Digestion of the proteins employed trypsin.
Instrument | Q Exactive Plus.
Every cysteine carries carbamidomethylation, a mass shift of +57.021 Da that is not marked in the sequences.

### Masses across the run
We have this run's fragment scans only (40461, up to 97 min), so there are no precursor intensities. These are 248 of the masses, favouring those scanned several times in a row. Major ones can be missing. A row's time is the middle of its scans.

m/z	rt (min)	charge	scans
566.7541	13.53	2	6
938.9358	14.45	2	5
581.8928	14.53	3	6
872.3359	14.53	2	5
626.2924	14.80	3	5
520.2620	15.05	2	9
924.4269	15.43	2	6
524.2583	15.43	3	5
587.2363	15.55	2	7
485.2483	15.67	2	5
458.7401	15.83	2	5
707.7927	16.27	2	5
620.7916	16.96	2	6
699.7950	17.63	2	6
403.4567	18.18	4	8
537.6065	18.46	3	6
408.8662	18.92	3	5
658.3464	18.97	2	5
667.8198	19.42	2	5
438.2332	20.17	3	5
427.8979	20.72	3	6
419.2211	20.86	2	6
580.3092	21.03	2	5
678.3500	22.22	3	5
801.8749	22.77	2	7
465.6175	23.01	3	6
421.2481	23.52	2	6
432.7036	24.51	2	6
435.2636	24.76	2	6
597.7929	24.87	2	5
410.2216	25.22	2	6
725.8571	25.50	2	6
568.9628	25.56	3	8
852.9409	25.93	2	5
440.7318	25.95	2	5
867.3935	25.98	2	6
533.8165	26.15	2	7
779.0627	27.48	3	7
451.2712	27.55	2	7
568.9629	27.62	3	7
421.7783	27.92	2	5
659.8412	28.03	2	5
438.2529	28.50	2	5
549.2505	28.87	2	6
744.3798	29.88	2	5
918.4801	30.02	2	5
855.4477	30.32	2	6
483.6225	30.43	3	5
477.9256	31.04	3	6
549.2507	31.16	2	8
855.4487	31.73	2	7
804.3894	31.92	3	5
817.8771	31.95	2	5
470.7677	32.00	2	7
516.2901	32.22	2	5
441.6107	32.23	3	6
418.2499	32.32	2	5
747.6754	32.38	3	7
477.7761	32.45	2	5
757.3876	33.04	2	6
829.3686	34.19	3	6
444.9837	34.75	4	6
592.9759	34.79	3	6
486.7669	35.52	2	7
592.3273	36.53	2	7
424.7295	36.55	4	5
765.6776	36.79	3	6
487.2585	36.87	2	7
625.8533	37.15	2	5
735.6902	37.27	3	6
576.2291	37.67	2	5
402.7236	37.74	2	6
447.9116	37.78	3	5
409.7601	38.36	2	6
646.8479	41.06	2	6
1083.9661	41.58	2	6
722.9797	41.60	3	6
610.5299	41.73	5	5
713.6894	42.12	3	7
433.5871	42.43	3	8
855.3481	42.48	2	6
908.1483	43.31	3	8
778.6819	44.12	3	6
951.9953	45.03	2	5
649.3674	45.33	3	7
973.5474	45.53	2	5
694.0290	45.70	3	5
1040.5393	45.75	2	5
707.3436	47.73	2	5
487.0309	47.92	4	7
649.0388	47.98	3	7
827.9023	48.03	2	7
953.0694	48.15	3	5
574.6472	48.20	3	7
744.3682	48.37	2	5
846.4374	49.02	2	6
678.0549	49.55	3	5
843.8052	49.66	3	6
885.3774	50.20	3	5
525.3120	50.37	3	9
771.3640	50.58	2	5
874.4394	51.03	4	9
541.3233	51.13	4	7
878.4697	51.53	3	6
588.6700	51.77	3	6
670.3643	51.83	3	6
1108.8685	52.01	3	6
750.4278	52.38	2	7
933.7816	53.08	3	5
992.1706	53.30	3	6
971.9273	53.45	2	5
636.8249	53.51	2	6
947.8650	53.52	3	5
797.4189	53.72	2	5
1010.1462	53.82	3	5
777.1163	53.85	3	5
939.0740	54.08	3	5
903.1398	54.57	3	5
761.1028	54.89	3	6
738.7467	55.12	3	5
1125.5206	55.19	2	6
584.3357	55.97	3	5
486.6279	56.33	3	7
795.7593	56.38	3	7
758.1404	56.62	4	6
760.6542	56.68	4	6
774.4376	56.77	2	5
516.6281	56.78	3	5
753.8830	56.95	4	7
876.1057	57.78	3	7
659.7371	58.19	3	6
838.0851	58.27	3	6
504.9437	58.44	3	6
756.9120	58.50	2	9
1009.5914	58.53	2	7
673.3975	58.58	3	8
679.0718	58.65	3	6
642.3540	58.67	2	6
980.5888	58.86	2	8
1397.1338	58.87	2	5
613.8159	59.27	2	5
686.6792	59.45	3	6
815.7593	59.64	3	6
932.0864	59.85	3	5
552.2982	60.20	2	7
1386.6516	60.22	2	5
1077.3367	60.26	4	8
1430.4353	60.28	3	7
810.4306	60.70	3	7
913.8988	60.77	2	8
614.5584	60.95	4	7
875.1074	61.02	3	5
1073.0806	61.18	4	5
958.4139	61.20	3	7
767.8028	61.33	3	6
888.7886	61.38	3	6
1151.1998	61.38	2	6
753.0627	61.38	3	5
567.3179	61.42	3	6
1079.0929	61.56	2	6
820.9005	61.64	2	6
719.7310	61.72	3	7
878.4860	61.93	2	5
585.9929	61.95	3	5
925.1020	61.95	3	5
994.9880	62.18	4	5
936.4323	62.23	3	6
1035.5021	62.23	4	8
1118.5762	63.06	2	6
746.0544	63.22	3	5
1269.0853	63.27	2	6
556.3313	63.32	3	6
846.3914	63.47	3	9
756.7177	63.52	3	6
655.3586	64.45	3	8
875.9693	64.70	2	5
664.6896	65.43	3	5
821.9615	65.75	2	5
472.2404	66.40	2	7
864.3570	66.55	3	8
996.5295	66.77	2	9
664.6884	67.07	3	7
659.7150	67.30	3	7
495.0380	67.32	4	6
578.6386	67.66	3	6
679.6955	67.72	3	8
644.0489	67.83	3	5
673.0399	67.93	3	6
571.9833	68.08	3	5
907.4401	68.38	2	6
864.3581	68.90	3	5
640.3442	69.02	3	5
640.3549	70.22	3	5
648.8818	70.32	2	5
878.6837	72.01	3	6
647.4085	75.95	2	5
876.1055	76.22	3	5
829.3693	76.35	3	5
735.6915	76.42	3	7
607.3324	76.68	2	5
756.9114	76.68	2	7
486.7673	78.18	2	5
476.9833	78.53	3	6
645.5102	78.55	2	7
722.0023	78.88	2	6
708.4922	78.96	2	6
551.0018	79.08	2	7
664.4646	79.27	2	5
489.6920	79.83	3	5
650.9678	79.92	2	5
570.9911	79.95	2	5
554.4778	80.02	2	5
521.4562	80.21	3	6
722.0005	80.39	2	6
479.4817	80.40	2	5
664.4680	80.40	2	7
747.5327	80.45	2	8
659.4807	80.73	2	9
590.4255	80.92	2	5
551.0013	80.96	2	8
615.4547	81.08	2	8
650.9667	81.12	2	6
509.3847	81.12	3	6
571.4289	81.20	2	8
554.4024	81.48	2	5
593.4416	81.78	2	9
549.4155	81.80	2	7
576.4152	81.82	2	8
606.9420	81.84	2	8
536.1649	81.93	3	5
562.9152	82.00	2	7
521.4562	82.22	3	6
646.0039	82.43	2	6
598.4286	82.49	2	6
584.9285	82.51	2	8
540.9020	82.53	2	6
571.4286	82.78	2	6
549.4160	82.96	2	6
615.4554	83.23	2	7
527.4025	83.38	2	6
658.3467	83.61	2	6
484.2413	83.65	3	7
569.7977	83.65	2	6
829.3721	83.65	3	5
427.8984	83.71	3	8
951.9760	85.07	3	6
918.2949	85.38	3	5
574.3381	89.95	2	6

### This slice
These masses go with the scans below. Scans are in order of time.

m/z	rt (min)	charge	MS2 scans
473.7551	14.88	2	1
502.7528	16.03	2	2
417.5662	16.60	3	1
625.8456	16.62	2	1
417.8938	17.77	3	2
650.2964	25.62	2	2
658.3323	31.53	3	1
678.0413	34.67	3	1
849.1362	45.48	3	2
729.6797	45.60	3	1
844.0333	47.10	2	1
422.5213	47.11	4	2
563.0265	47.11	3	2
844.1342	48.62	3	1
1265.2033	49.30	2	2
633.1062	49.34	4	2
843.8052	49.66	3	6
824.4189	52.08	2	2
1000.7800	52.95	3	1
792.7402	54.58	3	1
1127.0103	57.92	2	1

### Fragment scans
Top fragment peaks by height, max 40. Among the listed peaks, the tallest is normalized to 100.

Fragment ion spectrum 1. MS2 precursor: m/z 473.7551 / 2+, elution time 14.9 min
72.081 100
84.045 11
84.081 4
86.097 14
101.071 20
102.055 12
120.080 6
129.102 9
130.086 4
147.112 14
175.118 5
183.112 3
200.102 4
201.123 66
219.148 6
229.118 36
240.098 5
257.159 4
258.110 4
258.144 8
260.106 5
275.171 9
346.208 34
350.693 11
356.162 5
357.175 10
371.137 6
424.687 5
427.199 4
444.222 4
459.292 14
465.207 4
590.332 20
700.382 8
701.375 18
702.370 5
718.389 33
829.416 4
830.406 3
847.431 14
Top hit: IDQMIAQK
Certainty: 99%
Ion assignments:
mz,ion
84.045,immonium Q-NH3
84.081,immonium K-NH3
86.097,immonium L/I
101.071,immonium Q
129.102,y1-H2O
130.086,y1-NH3
147.112,y1
200.102,AQ internal
201.123,a2
229.118,b2
257.159,y2-H2O
258.144,y2-NH3
260.106,QM internal
275.171,y2
346.208,y3
357.175,b3
459.292,y4
590.332,y5
718.389,y6

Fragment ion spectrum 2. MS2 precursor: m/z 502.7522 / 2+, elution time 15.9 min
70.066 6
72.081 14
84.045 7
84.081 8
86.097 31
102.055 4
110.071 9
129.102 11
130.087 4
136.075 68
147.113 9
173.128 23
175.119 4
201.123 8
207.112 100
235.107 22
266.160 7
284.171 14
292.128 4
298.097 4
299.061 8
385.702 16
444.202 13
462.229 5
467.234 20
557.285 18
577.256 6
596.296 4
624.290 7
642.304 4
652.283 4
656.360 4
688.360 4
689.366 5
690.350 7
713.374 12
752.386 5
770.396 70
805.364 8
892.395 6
Top hit: AYGGVLCHK
Certainty: 99%
Ion assignments:
mz,ion
72.081,immonium V
84.081,immonium K-NH3
86.097,immonium L/I
110.071,immonium H
129.102,y1-H2O
130.087,y1-NH3
136.075,immonium Y
147.113,y1
207.112,a2
235.107,b2
266.160,y2-H2O
284.171,y2
292.128,b3
298.097,CH internal
385.702,y7(2+)
444.202,y3
467.234,y8(2+)
557.285,y4
713.374,y6
770.396,y7

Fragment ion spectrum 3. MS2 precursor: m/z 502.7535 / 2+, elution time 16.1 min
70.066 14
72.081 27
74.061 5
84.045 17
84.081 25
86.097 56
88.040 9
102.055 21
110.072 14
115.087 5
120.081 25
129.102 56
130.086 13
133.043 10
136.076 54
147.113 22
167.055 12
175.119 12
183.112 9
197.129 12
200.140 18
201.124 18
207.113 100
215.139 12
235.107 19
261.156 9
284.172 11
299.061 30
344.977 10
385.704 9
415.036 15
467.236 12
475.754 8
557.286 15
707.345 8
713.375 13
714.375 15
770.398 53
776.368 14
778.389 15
The same precursor as scan 2 and at about the same time. Shared peaks include that scan's b2, y1, y2, y4, y6, y7, y7(2+) and y8(2+).
Top hit: AYGGVLCHK
Certainty: 99%
Ion assignments:
mz,ion
72.081,immonium V
84.081,immonium K-NH3
86.097,immonium L/I
110.072,immonium H
129.102,y1-H2O
130.086,y1-NH3
133.043,immonium C(cam)
136.076,immonium Y
147.113,y1
207.113,a2
235.107,b2
284.172,y2
385.704,y7(2+)
467.236,y8(2+)
557.286,y4
713.375,y6
770.398,y7

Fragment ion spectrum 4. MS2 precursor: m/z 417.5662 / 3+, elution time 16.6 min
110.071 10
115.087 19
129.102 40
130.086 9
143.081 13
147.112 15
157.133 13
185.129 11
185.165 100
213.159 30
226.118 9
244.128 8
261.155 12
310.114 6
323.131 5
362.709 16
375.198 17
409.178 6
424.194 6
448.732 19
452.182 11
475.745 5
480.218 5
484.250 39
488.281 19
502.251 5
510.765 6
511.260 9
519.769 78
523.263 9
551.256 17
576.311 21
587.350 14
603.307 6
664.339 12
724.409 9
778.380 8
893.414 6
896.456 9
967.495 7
Top hit: VLAAGDHVINNK
Certainty: 99%
Ion assignments:
mz,ion
110.071,immonium H
115.087,AA-CO internal
129.102,y1-H2O
130.086,y1-NH3
143.081,AA internal
147.112,y1
157.133,LA-CO internal
185.129,LA internal
185.165,a2
213.159,b2
244.128,y2-NH3
261.155,y2
310.114,GDH internal
362.709,y6(2+)
375.198,y3
448.732,y8(2+)
484.250,y9(2+)
488.281,y4
510.765,y10-H2O(2+)
511.260,y10-NH3(2+)
519.769,y10(2+)
576.311,y11(2+)
587.350,y5
664.339,b7
724.409,y6
896.456,y8
967.495,y9

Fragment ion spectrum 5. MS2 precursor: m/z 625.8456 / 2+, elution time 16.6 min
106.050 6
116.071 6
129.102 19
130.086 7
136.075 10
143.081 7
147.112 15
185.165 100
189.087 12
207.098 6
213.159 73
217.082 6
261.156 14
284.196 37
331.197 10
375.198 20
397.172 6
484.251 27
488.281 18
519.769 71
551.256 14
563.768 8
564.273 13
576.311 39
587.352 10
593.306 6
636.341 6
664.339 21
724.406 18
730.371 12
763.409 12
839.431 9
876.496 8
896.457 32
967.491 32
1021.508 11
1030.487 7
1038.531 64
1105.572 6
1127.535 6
Same neutral mass as scan 4, in a different charge state and at about the same time. The peaks in common include scan 4's y4, y5, y6, y8, y9, y9(2+), y10(2+) and y11(2+).
Top hit: VLAAGDHVINNK
Certainty: 99%
Ion assignments:
mz,ion
129.102,y1-H2O
130.086,y1-NH3
143.081,AA internal
147.112,y1
185.165,a2
213.159,b2
261.156,y2
284.196,b3
375.198,y3
484.251,y9(2+)
488.281,y4
519.769,y10(2+)
576.311,y11(2+)
587.352,y5
636.341,a7
664.339,b7
724.406,y6
763.409,b8
839.431,y7
876.496,b9
896.457,y8
967.491,y9
1021.508,y10-NH3
1038.531,y10

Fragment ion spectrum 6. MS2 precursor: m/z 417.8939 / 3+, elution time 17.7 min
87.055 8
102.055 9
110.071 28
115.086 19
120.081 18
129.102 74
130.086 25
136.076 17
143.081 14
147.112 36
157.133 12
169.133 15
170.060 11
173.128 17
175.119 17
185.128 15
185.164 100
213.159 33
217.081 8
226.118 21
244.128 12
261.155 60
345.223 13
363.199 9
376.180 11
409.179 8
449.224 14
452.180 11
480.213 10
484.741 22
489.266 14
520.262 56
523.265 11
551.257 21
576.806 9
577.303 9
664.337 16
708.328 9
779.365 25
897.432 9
Relative to scan 4, this peptide measures about 0.98 Da heavier. Shared peaks include that scan's b2, b7, y1 and y2. Moved by the same mass, divided by the ion's charge: that scan's y3 to 376.180, y4 to 489.266, y6(2+) to 363.199, y8 to 897.432, y8(2+) to 449.224.
Top hit: VLAAGDHVIN(deam)NK
Certainty: 95%
Ion assignments:
mz,ion
87.055,immonium N
110.071,immonium H
115.086,AA-CO internal
129.102,y1-H2O
130.086,y1-NH3
143.081,AA internal
147.112,y1
157.133,LA-CO internal
185.128,LA internal
185.164,a2
213.159,b2
244.128,y2-NH3
261.155,y2
363.199,y6(2+)
376.180,y3
409.179,GDHV internal
449.224,y8(2+)
484.741,y9(2+)
489.266,y4
520.262,y10(2+)
576.806,y11(2+)
577.303,y11(2+) M+1
664.337,b7
897.432,y8

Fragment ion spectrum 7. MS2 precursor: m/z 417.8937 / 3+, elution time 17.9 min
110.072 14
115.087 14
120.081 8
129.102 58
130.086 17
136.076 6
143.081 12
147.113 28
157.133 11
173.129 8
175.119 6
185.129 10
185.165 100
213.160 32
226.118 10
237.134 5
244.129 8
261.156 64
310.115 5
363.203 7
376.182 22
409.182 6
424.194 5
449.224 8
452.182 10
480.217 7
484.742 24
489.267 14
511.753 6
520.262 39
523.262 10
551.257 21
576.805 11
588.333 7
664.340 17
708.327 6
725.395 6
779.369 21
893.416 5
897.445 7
Same precursor as scan 6 and at about the same time. Shared peaks include that scan's y3, y4, y6(2+), y8, y8(2+), y9(2+), y10(2+) and y11(2+).
Top hit: VLAAGDHVIN(deam)NK
Certainty: 95%
Ion assignments:
mz,ion
110.072,immonium H
115.087,AA-CO internal
129.102,y1-H2O
130.086,y1-NH3
143.081,AA internal
147.113,y1
157.133,LA-CO internal
185.129,LA internal
185.165,a2
213.160,b2
237.134,HV internal
244.129,y2-NH3
261.156,y2
310.115,GDH internal
363.203,y6(2+)
376.182,y3
409.182,GDHV internal
449.224,y8(2+)
484.742,y9(2+)
489.267,y4
511.753,y10-NH3(2+)
520.262,y10(2+)
576.805,y11(2+)
588.333,y5
664.340,b7
725.395,y6
897.445,y8

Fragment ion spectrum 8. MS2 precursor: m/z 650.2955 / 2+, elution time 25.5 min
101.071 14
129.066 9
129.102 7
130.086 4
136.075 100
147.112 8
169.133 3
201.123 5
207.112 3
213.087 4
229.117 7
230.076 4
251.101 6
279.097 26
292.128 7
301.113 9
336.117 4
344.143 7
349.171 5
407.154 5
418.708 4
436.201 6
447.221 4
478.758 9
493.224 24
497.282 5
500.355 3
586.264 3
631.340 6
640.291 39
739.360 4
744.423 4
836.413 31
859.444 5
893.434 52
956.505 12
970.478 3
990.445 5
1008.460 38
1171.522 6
Top hit: GAYDGPVFGSSDK
Certainty: 99%
Ion assignments:
mz,ion
101.071,a2
129.066,b2
129.102,y1-H2O
130.086,y1-NH3
136.075,immonium Y
147.112,y1
251.101,YD-CO internal
279.097,YD internal
292.128,b3
336.117,YDG internal
349.171,y3
407.154,b4
418.708,y8(2+)
436.201,y4
447.221,y9(2+)
493.224,y5
586.264,y11(2+)
640.291,y6
739.360,y7
836.413,y8
893.434,y9
990.445,y10-H2O
1008.460,y10
1171.522,y11

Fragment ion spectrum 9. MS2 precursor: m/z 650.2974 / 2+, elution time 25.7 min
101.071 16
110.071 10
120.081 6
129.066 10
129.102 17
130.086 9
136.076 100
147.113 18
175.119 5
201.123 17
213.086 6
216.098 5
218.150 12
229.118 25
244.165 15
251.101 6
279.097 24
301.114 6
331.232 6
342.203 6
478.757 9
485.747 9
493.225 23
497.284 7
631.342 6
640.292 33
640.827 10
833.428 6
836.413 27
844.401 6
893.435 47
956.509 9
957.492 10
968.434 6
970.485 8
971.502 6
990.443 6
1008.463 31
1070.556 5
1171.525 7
The same precursor as scan 8 and at about the same time. Recurring here: scan 8's b2, y1, y5, y6, y8, y9, y10 and y11.
Top hit: GAYDGPVFGSSDK
Certainty: 99%
Ion assignments:
mz,ion
101.071,a2
120.081,immonium F
129.066,b2
129.102,y1-H2O
130.086,y1-NH3
136.076,immonium Y
147.113,y1
251.101,YD-CO internal
279.097,YD internal
493.225,y5
640.292,y6
836.413,y8
893.435,y9
990.443,y10-H2O
1008.463,y10
1171.525,y11

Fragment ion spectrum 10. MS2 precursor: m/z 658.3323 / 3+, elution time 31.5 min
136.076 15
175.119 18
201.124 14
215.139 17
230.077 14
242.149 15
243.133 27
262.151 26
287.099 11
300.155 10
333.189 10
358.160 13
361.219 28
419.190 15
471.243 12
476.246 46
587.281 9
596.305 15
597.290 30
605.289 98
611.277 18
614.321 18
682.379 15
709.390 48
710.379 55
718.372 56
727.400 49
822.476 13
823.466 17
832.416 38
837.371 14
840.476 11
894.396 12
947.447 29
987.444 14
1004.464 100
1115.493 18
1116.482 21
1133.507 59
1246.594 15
Top hit: QKDELIIEGNDIEDVSR
Certainty: 98%
Ion assignments:
mz,ion
175.119,y1
215.139,EL-CO internal
230.077,ND internal
243.133,EL internal
262.151,y2
287.099,GND internal
300.155,IEG internal
358.160,DEL internal
361.219,y3
471.243,DELI internal
476.246,y4
587.281,y5-H2O
596.305,b5-H2O
597.290,b5-NH3
605.289,y5
614.321,b5
709.390,b6-H2O
710.379,b6-NH3
718.372,y6
727.400,b6
822.476,b7-H2O
840.476,b7
947.447,y8
987.444,y9-NH3
1004.464,y9
1115.493,y10-H2O
1116.482,y10-NH3
1133.507,y10
1246.594,y11

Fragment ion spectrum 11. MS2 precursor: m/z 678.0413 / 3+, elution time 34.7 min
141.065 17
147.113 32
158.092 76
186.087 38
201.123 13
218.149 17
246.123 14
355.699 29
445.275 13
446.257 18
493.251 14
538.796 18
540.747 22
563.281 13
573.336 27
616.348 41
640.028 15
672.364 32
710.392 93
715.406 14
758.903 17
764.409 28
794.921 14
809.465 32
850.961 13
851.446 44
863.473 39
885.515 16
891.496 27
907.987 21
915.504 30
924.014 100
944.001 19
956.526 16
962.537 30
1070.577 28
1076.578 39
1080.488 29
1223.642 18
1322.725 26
Top hit: NAPIRPDVVNFVHQNIAK
Certainty: 99%
Ion assignments:
mz,ion
147.113,y1
158.092,a2
186.087,b2
201.123,y2-NH3
218.149,y2
355.699,y6(2+)
445.275,y4
493.251,HQNI internal
538.796,b10(2+)
573.336,y5
616.348,y16(3+)
640.028,y17(3+)
672.364,prec-NH3(3+)
710.392,y6
764.409,b7
809.465,y7
851.446,b15(2+)
863.473,b8
907.987,b16(2+)
915.504,y16-NH3(2+)
924.014,y16(2+)
956.526,y8
962.537,b9
1070.577,y9
1076.578,b10
1223.642,b11
1322.725,b12

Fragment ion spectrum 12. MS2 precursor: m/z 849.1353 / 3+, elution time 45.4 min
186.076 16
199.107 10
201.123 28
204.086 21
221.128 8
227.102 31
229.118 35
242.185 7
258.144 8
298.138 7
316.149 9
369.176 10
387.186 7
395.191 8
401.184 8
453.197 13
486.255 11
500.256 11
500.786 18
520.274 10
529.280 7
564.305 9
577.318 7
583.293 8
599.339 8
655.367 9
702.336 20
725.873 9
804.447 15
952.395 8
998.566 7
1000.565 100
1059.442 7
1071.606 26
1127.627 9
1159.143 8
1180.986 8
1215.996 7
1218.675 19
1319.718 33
Top hit: VETGVLKPGM(ox)VVTFAPVNLTTEVK
Certainty: 85%
Close rivals: VETGVLKP(ox)GMVVTFAPVNLTTEVK [5%]
Localization is not certain.
Ion assignments for the first candidate:
mz,ion
201.123,a2
229.118,b2
242.185,LK internal
258.144,TGV internal
369.176,b4-H2O
387.186,b4
401.184,PGM(ox)V internal
486.255,b5
500.256,PGM(ox)VV internal
500.786,y9(2+)
564.305,b11(2+)
577.318,y5
599.339,b6
655.367,b13-H2O(2+)
804.447,y7
1000.565,y9
1071.606,y10
1159.143,y22(2+)
1218.675,y11
1319.718,y12

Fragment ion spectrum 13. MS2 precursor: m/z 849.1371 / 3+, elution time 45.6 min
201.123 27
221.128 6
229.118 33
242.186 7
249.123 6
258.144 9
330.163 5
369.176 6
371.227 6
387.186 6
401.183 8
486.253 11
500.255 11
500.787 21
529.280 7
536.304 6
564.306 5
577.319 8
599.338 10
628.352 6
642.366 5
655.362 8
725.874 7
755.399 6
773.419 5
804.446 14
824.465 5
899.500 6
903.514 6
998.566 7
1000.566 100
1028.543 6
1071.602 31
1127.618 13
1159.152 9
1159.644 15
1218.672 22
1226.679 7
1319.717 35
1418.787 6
Same precursor as scan 12 and at about the same time. Shared peaks include scan 12's y5, y7, y9, y9(2+), y10, y11, y12 and y22(2+).
Top hit: VETGVLKPGM(ox)VVTFAPVNLTTEVK
Certainty: 85%
Close rivals: VETGVLKP(ox)GMVVTFAPVNLTTEVK [10%]
Localization is not certain.
Ion assignments for the first candidate:
mz,ion
201.123,a2
221.128,TF-CO internal
229.118,b2
242.186,LK internal
249.123,TF internal
258.144,TGV internal
330.163,b3
369.176,b4-H2O
371.227,TGVL internal
387.186,b4
401.183,PGM(ox)V internal
486.253,b5
500.255,PGM(ox)VV internal
500.787,y9(2+)
536.304,y10(2+)
564.306,b11(2+)
577.319,y5
599.338,b6
655.362,b13-H2O(2+)
773.419,b15(2+)
804.446,y7
903.514,y8
1000.566,y9
1028.543,b10
1071.602,y10
1127.618,b11
1159.152,y22(2+)
1159.644,y22(2+) M+1
1218.672,y11
1226.679,b12
1319.717,y12
1418.787,y13

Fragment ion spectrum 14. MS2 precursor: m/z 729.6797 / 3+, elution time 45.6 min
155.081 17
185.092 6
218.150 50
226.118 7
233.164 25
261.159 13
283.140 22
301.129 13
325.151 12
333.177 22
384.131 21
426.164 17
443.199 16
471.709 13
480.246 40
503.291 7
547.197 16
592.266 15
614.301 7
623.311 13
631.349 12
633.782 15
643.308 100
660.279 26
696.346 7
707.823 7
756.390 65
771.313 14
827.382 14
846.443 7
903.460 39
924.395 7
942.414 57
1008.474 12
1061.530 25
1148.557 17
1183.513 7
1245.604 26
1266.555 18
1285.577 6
Top hit: GPQLYHMDPSGTFIYFDAK
Certainty: 99%
Ion assignments:
mz,ion
155.081,b2
185.092,PS internal
218.150,y2
226.118,PQ internal
233.164,FI-CO internal
261.159,FI internal
283.140,b3
301.129,YH internal
333.177,y3
384.131,HMD internal
426.164,YFD internal
471.709,b8(2+)
480.246,y4
547.197,YHMD internal
592.266,b11(2+)
614.301,y11-H2O(2+)
623.311,y11(2+)
633.782,b12-H2O(2+)
643.308,y5
696.346,b6
756.390,y6
827.382,b7
903.460,y7
924.395,b8-H2O
942.414,b8
1061.530,y9
1148.557,y10
1183.513,b11
1245.604,y11
1266.555,b12-H2O

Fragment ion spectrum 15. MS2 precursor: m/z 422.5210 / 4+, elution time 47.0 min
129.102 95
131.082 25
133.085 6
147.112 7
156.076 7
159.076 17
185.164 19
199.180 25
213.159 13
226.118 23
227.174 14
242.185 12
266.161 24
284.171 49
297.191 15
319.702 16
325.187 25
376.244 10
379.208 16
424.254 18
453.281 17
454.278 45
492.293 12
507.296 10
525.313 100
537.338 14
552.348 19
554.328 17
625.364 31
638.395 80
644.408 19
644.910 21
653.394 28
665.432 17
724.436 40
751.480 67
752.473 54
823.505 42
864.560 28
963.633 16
Top hit: ASLKPGAVVILLAGLHK
Certainty: 99%
Ion assignments:
mz,ion
129.102,y1-H2O
131.082,a2
147.112,y1
159.076,b2
185.164,VI-CO internal
199.180,IL-CO internal
213.159,VI internal
226.118,PGA internal
227.174,IL internal
242.185,LK internal
266.161,y2-H2O
284.171,y2
319.702,y6(2+)
325.187,PGAV internal
376.244,y7(2+)
379.208,AGLH internal
424.254,PGAVV internal
454.278,y4
525.313,y5
537.338,PGAVVI internal
554.328,b6
625.364,b7
638.395,y6
644.408,y13(2+)
644.910,y13(2+) M+1
724.436,b8
751.480,y7
823.505,b9
864.560,y8
963.633,y9

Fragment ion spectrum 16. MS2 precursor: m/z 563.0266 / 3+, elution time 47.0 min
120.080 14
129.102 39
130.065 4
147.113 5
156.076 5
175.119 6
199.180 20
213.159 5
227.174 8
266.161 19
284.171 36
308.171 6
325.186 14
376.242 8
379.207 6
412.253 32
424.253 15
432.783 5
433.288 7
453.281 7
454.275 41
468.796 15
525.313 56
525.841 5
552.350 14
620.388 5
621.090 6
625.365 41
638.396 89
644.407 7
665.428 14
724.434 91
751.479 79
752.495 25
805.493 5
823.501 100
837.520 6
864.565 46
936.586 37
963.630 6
The same neutral mass as scan 15, at another charge and at about the same time. Shared peaks include that scan's y4, y5, y6, y7, y7(2+), y8, y9 and y13(2+).
Top hit: ASLKPGAVVILLAGLHK
Certainty: 99%
Ion assignments:
mz,ion
129.102,y1-H2O
147.113,y1
199.180,IL-CO internal
213.159,VI internal
227.174,IL internal
266.161,y2-H2O
284.171,y2
308.171,GLH internal
325.186,PGAV internal
376.242,y7(2+)
379.207,AGLH internal
412.253,b9(2+)
424.253,PGAVV internal
432.783,y8(2+)
454.275,y4
468.796,b10(2+)
525.313,y5
625.365,b7
638.396,y6
644.407,y13(2+)
724.434,b8
751.479,y7
805.493,b9-H2O
823.501,b9
864.565,y8
936.586,b10
963.630,y9

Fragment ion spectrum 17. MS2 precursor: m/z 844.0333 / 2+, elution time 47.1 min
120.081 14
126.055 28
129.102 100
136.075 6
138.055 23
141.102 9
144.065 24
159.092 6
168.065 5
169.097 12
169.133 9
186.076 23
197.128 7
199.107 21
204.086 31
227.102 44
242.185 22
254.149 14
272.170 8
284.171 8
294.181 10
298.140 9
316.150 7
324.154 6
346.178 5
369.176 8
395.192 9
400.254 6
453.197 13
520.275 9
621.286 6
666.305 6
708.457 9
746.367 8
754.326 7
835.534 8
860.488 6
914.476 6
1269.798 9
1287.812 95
Top hit: ASLKPGAVVILLAGLHK
Certainty: 60%
Ion assignments:
mz,ion
129.102,y1-H2O
254.149,b3-H2O
284.171,y2
400.254,b4
708.457,y14(2+)
835.534,prec-NH3(2+)
1287.812,y13

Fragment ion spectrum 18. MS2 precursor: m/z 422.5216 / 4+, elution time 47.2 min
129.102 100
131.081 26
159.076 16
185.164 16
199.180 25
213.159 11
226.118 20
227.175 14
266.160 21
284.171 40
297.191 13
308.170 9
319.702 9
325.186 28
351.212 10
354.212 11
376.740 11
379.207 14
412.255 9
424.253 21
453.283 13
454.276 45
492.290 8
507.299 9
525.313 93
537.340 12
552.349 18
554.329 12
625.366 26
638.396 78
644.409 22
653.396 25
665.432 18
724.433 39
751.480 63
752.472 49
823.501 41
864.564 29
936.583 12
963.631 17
The same neutral mass as scan 16, in a different charge state and at about the same time. The peaks in common include scan 16's y2, y4, y5, y6, y7, y8, y9 and y13(2+).
Top hit: ASLKPGAVVILLAGLHK
Certainty: 99%
Ion assignments:
mz,ion
129.102,y1-H2O
131.081,a2
159.076,b2
185.164,VI-CO internal
199.180,IL-CO internal
213.159,VI internal
226.118,PGA internal
227.175,IL internal
266.160,y2-H2O
284.171,y2
308.170,GLH internal
319.702,y6(2+)
325.186,PGAV internal
354.212,KPGA internal
379.207,AGLH internal
412.255,b9(2+)
424.253,PGAVV internal
454.276,y4
525.313,y5
537.340,PGAVVI internal
554.329,b6
625.366,b7
638.396,y6
644.409,y13(2+)
724.433,b8
751.480,y7
823.501,b9
864.564,y8
936.583,b10
963.631,y9

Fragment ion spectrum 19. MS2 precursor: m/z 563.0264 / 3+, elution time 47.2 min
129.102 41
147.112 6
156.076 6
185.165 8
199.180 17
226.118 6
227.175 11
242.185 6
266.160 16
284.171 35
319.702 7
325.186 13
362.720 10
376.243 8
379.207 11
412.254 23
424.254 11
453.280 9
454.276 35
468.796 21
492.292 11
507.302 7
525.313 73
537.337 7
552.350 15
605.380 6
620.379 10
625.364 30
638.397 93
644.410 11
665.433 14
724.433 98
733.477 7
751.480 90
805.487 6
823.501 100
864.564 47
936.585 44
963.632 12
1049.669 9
Same neutral mass as scan 18, at another charge and at about the same time. The peaks in common include that scan's y4, y5, y6, y6(2+), y7, y8, y9 and y13(2+).
Top hit: ASLKPGAVVILLAGLHK
Certainty: 99%
Ion assignments:
mz,ion
129.102,y1-H2O
147.112,y1
199.180,IL-CO internal
226.118,PGA internal
227.175,IL internal
242.185,LK internal
266.160,y2-H2O
284.171,y2
319.702,y6(2+)
325.186,PGAV internal
362.720,b8(2+)
376.243,y7(2+)
379.207,AGLH internal
412.254,b9(2+)
424.254,PGAVV internal
454.276,y4
468.796,b10(2+)
525.313,y5
537.337,PGAVVI internal
625.364,b7
638.397,y6
644.410,y13(2+)
724.433,b8
751.480,y7
805.487,b9-H2O
823.501,b9
864.564,y8
936.585,b10
963.632,y9
1049.669,b11

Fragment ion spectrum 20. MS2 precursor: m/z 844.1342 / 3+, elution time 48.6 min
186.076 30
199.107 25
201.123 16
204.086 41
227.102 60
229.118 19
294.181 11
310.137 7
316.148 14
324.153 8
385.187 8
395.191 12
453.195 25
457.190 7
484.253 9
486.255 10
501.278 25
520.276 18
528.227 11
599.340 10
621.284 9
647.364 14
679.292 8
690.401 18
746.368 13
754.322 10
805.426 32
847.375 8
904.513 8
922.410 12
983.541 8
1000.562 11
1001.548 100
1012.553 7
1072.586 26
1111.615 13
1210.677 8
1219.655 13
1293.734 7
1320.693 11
Against scan 12, the neutral mass is about 15.00 Da lighter. Shared peaks include that scan's b2, b5 and b6.
Top hit: VETGVLKPGMVVTFAPVN(deam)LTTEVK
Certainty: 98%
Ion assignments:
mz,ion
201.123,a2
229.118,b2
385.187,PGMV internal
486.255,b5
501.278,y9(2+)
599.340,b6
647.364,b13-H2O(2+)
690.401,y6
805.426,y7
983.541,y9-H2O
1001.548,y9
1012.553,b10
1072.586,y10
1111.615,b11
1210.677,b12
1219.655,y11
1320.693,y12

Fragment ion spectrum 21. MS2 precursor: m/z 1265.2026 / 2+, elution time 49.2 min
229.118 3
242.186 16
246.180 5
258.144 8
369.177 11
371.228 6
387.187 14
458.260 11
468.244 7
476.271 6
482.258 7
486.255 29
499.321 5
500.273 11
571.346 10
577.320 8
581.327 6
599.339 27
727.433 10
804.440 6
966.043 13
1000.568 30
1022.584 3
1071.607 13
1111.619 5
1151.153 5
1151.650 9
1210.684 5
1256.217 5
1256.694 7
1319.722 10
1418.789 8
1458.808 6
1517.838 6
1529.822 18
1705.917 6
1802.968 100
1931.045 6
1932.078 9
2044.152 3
Relative to scan 20, the neutral mass is about 0.99 Da lighter. Shared peaks include that scan's b2, b5, b6, b11 and b12. Moved by the same mass: scan 20's y7 to 804.440, y9 to 1000.568, y10 to 1071.607, y12 to 1319.722.
Top hit: VETGVLKPGMVVTFAPVNLTTEVK
Certainty: 99%
Ion assignments:
mz,ion
229.118,b2
242.186,LK internal
246.180,y2
258.144,TGV internal
369.177,b4-H2O
371.228,TGVL internal
387.187,b4
458.260,y4-H2O
468.244,b5-H2O
476.271,y4
486.255,b5
571.346,a6
577.320,y5
581.327,b6-H2O
599.339,b6
727.433,b7
804.440,y7
966.043,y18(2+)
1000.568,y9
1022.584,y19(2+)
1071.607,y10
1111.619,b11
1151.153,y22(2+)
1151.650,y22(2+) M+1
1210.684,b12
1256.694,prec-NH3(2+)
1319.722,y12
1418.789,y13
1458.808,b14
1529.822,b15
1705.917,y16
1802.968,y17
2044.152,y19

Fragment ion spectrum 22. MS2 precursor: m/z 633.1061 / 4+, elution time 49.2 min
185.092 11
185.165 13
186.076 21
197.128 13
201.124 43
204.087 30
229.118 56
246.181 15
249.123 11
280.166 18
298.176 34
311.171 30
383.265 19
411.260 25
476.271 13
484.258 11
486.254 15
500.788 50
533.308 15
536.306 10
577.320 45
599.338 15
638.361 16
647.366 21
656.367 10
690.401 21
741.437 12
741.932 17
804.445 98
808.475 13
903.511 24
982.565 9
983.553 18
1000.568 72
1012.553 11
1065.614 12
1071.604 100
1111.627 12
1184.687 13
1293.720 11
The same neutral mass as scan 21, at another charge and at about the same time. The peaks in common include scan 21's b6, b11, y2, y4, y5, y7, y9 and y10.
Top hit: VETGVLKPGMVVTFAPVNLTTEVK
Certainty: 99%
Ion assignments:
mz,ion
197.128,PV internal
201.124,a2
229.118,b2
246.181,y2
249.123,TF internal
311.171,PVN internal
476.271,y4
484.258,PGMVV internal
486.254,b5
500.788,y9(2+)
536.306,y10(2+)
577.320,y5
599.338,b6
647.366,b13-H2O(2+)
656.367,b13(2+)
690.401,y6
804.445,y7
903.511,y8
982.565,y9-H2O
1000.568,y9
1012.553,b10
1071.604,y10
1111.627,b11
1293.720,b13-H2O

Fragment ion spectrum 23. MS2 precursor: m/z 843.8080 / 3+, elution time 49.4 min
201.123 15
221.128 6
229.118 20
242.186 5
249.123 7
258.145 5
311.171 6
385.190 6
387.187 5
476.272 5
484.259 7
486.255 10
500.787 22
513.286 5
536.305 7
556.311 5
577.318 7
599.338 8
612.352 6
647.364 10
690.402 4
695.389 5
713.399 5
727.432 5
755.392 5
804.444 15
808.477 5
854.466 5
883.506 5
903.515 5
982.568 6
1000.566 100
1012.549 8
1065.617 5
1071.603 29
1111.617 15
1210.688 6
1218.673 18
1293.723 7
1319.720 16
Same neutral mass as scan 22, at another charge and at about the same time. Shared peaks include scan 22's y5, y6, y7, y8, y9, y9(2+), y10 and y10(2+).
Top hit: VETGVLKPGMVVTFAPVNLTTEVK
Certainty: 99%
Ion assignments:
mz,ion
201.123,a2
221.128,TF-CO internal
229.118,b2
242.186,LK internal
249.123,TF internal
258.145,TGV internal
311.171,PVN internal
385.190,PGMV internal
387.187,b4
476.272,y4
484.259,PGMVV internal
486.255,b5
500.787,y9(2+)
536.305,y10(2+)
556.311,b11(2+)
577.318,y5
599.338,b6
647.364,b13-H2O(2+)
690.402,y6
727.432,b7
804.444,y7
903.515,y8
1000.566,y9
1012.549,b10
1071.603,y10
1111.617,b11
1210.688,b12
1218.673,y11
1293.723,b13-H2O
1319.720,y12

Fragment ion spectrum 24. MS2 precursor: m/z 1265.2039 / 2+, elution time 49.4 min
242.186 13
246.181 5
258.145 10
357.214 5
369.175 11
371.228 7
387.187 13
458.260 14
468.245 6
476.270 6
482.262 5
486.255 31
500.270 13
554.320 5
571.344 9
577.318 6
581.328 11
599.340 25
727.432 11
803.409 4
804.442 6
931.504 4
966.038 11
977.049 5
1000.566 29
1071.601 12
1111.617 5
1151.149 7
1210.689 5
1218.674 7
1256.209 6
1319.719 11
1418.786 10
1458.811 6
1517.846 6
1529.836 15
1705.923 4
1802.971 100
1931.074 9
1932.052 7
The same neutral mass as scan 22, in a different charge state and at about the same time. The peaks in common include scan 22's b6, b11, y2, y4, y5, y7, y9 and y10.
Top hit: VETGVLKPGMVVTFAPVNLTTEVK
Certainty: 99%
Ion assignments:
mz,ion
242.186,LK internal
246.181,y2
258.145,TGV internal
357.214,y3-H2O
369.175,b4-H2O
371.228,TGVL internal
387.187,b4
458.260,y4-H2O
468.245,b5-H2O
476.270,y4
486.255,b5
571.344,a6
577.318,y5
581.328,b6-H2O
599.340,b6
727.432,b7
804.442,y7
966.038,y18(2+)
977.049,b19(2+)
1000.566,y9
1071.601,y10
1111.617,b11
1151.149,y22(2+)
1210.689,b12
1218.674,y11
1256.209,prec-H2O(2+)
1319.719,y12
1418.786,y13
1458.811,b14
1517.846,y14
1529.836,b15
1705.923,y16
1802.971,y17
1931.074,y18

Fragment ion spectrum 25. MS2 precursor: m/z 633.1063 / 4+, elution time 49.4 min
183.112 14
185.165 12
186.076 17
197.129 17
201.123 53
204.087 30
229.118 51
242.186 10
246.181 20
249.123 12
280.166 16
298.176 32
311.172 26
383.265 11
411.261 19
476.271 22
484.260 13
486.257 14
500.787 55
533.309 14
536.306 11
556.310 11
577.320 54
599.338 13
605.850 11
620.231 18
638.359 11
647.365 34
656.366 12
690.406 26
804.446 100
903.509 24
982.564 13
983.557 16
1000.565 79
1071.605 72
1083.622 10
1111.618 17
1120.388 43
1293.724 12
Same precursor as scan 22 and at about the same time. Shared peaks include that scan's y5, y6, y7, y8, y9, y9(2+), y10 and y10(2+).
Top hit: VETGVLKPGMVVTFAPVNLTTEVK
Certainty: 99%
Ion assignments:
mz,ion
197.129,PV internal
201.123,a2
229.118,b2
242.186,LK internal
246.181,y2
249.123,TF internal
311.172,PVN internal
476.271,y4
484.260,PGMVV internal
486.257,b5
500.787,y9(2+)
536.306,y10(2+)
556.310,b11(2+)
577.320,y5
599.338,b6
605.850,b12(2+)
647.365,b13-H2O(2+)
656.366,b13(2+)
690.406,y6
804.446,y7
903.509,y8
982.564,y9-H2O
1000.565,y9
1071.605,y10
1083.622,a11
1111.618,b11
1293.724,b13-H2O

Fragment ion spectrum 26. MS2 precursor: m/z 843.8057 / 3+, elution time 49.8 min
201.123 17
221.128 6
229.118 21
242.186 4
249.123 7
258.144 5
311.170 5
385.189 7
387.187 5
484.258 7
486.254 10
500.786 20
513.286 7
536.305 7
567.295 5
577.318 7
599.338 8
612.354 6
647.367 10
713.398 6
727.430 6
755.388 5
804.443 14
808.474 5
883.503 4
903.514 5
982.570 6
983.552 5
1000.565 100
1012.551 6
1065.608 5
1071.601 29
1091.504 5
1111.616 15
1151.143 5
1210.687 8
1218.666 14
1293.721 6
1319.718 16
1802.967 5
Same neutral mass as scan 22, in a different charge state. The peaks in common include scan 22's b11, y5, y7, y8, y9, y9(2+), y10 and y10(2+).
Top hit: VETGVLKPGMVVTFAPVNLTTEVK
Certainty: 99%
Ion assignments:
mz,ion
201.123,a2
221.128,TF-CO internal
229.118,b2
242.186,LK internal
249.123,TF internal
258.144,TGV internal
311.170,PVN internal
385.189,PGMV internal
387.187,b4
484.258,PGMVV internal
486.254,b5
500.786,y9(2+)
536.305,y10(2+)
577.318,y5
599.338,b6
647.367,b13-H2O(2+)
727.430,b7
804.443,y7
903.514,y8
1000.565,y9
1012.551,b10
1071.601,y10
1111.616,b11
1151.143,y22(2+)
1210.687,b12
1218.666,y11
1293.721,b13-H2O
1319.718,y12
1802.967,y17

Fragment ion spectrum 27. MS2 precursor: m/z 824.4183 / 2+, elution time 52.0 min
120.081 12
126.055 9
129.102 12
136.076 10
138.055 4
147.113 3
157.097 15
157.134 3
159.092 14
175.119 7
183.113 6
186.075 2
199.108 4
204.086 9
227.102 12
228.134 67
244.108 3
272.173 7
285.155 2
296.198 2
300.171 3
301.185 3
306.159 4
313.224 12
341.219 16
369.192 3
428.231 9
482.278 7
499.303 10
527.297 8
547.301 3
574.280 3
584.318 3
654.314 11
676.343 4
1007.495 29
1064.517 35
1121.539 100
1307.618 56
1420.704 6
Top hit: GVALWGGPSFEQIMR
Certainty: 99%
Ion assignments:
mz,ion
120.081,immonium F
129.102,a2
157.097,b2
159.092,immonium W
175.119,y1
228.134,b3
244.108,WG internal
272.173,LW-CO internal
300.171,LW internal
306.159,y2
313.224,a4
341.219,b4
428.231,ALWG internal
499.303,a5
527.297,b5
547.301,y4
584.318,b6
654.314,y11(2+)
676.343,y5
1007.495,y8
1064.517,y9
1121.539,y10
1307.618,y11
1420.704,y12

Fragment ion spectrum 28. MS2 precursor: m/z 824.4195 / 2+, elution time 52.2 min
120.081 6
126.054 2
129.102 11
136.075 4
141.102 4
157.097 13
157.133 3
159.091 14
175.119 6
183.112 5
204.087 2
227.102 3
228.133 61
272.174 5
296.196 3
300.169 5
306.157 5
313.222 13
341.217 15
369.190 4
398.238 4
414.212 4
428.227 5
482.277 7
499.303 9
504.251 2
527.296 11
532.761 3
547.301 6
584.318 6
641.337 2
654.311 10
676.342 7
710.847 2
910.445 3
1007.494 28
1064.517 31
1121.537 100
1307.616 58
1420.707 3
The same precursor as scan 27 and at about the same time. Recurring here: that scan's y4, y5, y8, y9, y10, y11, y11(2+) and y12.
Top hit: GVALWGGPSFEQIMR
Certainty: 99%
Ion assignments:
mz,ion
120.081,immonium F
129.102,a2
157.097,b2
159.091,immonium W
175.119,y1
228.133,b3
272.174,LW-CO internal
300.169,LW internal
306.157,y2
313.222,a4
341.217,b4
414.212,LWGG internal
428.227,ALWG internal
499.303,a5
504.251,y8(2+)
527.296,b5
532.761,y9(2+)
547.301,y4
584.318,b6
641.337,b7
654.311,y11(2+)
676.342,y5
710.847,y12(2+)
910.445,y7
1007.494,y8
1064.517,y9
1121.537,y10
1307.616,y11
1420.707,y12

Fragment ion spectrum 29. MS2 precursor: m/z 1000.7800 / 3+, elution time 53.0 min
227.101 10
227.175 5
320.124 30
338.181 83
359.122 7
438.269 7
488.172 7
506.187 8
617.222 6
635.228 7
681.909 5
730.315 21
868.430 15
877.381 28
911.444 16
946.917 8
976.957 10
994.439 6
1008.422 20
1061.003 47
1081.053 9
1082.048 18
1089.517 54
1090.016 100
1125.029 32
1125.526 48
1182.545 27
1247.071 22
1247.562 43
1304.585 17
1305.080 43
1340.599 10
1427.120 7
Top hit: FGDADEDAGPAMSRPFGVAVMFGGYDYR picked at isotope +2
Certainty: 90%
Ion assignments:
mz,ion
320.124,b3
338.181,y2
488.172,b5-H2O
506.187,b5
617.222,b6-H2O
635.228,b6
730.315,y6
877.381,y7
911.444,y16(2+)
976.957,y17(2+)
994.439,prec-NH3(3+)
1008.422,y8
1061.003,y19(2+)
1089.517,y20(2+)
1090.016,y20(2+) M+1
1125.029,y21(2+)
1125.526,y21(2+) M+1
1182.545,y22(2+)
1247.071,y23(2+)
1304.585,y24(2+)
1305.080,y24(2+) M+1

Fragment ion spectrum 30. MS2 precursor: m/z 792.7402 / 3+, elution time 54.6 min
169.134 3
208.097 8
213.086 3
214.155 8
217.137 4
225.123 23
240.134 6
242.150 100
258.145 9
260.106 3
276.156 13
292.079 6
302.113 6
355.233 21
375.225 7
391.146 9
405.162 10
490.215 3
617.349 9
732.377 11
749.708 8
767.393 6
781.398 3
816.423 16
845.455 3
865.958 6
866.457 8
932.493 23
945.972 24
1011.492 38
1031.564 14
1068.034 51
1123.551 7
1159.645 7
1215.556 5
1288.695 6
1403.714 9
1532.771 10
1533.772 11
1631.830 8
Top hit: LQIMCVVEDEKVSIDELVEK
Certainty: 99%
Ion assignments:
mz,ion
214.155,a2
225.123,b2-NH3
242.150,b2
258.145,y2-H2O
260.106,CV internal
276.156,y2
292.079,MC internal
355.233,b3
375.225,y3
391.146,MCV internal
405.162,IMC internal
490.215,MCVV internal
617.349,y5
732.377,y6
816.423,y14(2+)
845.455,y7
865.958,y15(2+)
866.457,y15(2+) M+1
932.493,y8
945.972,y16(2+)
1011.492,y17(2+)
1031.564,y9
1068.034,y18(2+)
1123.551,y19-NH3(2+)
1159.645,y10
1288.695,y11
1403.714,y12
1532.771,y13
1533.772,y13 M+1
1631.830,y14

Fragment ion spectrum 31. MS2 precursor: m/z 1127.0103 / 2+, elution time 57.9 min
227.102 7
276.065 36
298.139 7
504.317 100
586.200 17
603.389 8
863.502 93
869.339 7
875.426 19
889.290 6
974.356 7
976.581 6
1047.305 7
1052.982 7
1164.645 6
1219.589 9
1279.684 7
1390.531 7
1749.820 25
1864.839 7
Top hit: DCLDPEDEDGMIPYVPFLK
Certainty: 99%
Ion assignments:
mz,ion
227.102,PE internal
276.065,b2
504.317,y4
586.200,PEDED internal
603.389,y5
863.502,y7
875.426,y15(2+)
974.356,b8
976.581,y8
1164.645,y10
1279.684,y11
1390.531,b12
1749.820,y15
1864.839,y16

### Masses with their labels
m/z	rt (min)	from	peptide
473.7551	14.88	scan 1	IDQMIAQK
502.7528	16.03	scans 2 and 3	AYGGVLCHK
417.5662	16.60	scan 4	VLAAGDHVINNK
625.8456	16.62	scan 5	VLAAGDHVINNK
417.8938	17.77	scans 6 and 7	VLAAGDHVIN(deam)NK
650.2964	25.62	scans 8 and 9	GAYDGPVFGSSDK
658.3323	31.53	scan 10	QKDELIIEGNDIEDVSR
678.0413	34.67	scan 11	NAPIRPDVVNFVHQNIAK
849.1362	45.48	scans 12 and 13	VETGVLKPGM(ox)VVTFAPVNLTTEVK (site uncertain)
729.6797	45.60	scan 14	GPQLYHMDPSGTFIYFDAK
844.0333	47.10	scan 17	ASLKPGAVVILLAGLHK (uncertain)
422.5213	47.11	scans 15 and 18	ASLKPGAVVILLAGLHK
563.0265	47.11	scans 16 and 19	ASLKPGAVVILLAGLHK
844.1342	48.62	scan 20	VETGVLKPGMVVTFAPVN(deam)LTTEVK
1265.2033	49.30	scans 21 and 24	VETGVLKPGMVVTFAPVNLTTEVK
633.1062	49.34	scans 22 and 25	VETGVLKPGMVVTFAPVNLTTEVK
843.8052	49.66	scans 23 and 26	VETGVLKPGMVVTFAPVNLTTEVK
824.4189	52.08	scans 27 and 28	GVALWGGPSFEQIMR
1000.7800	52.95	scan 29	FGDADEDAGPAMSRPFGVAVMFGGYDYR picked at isotope +2
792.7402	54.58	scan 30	LQIMCVVEDEKVSIDELVEK
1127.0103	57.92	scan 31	DCLDPEDEDGMIPYVPFLK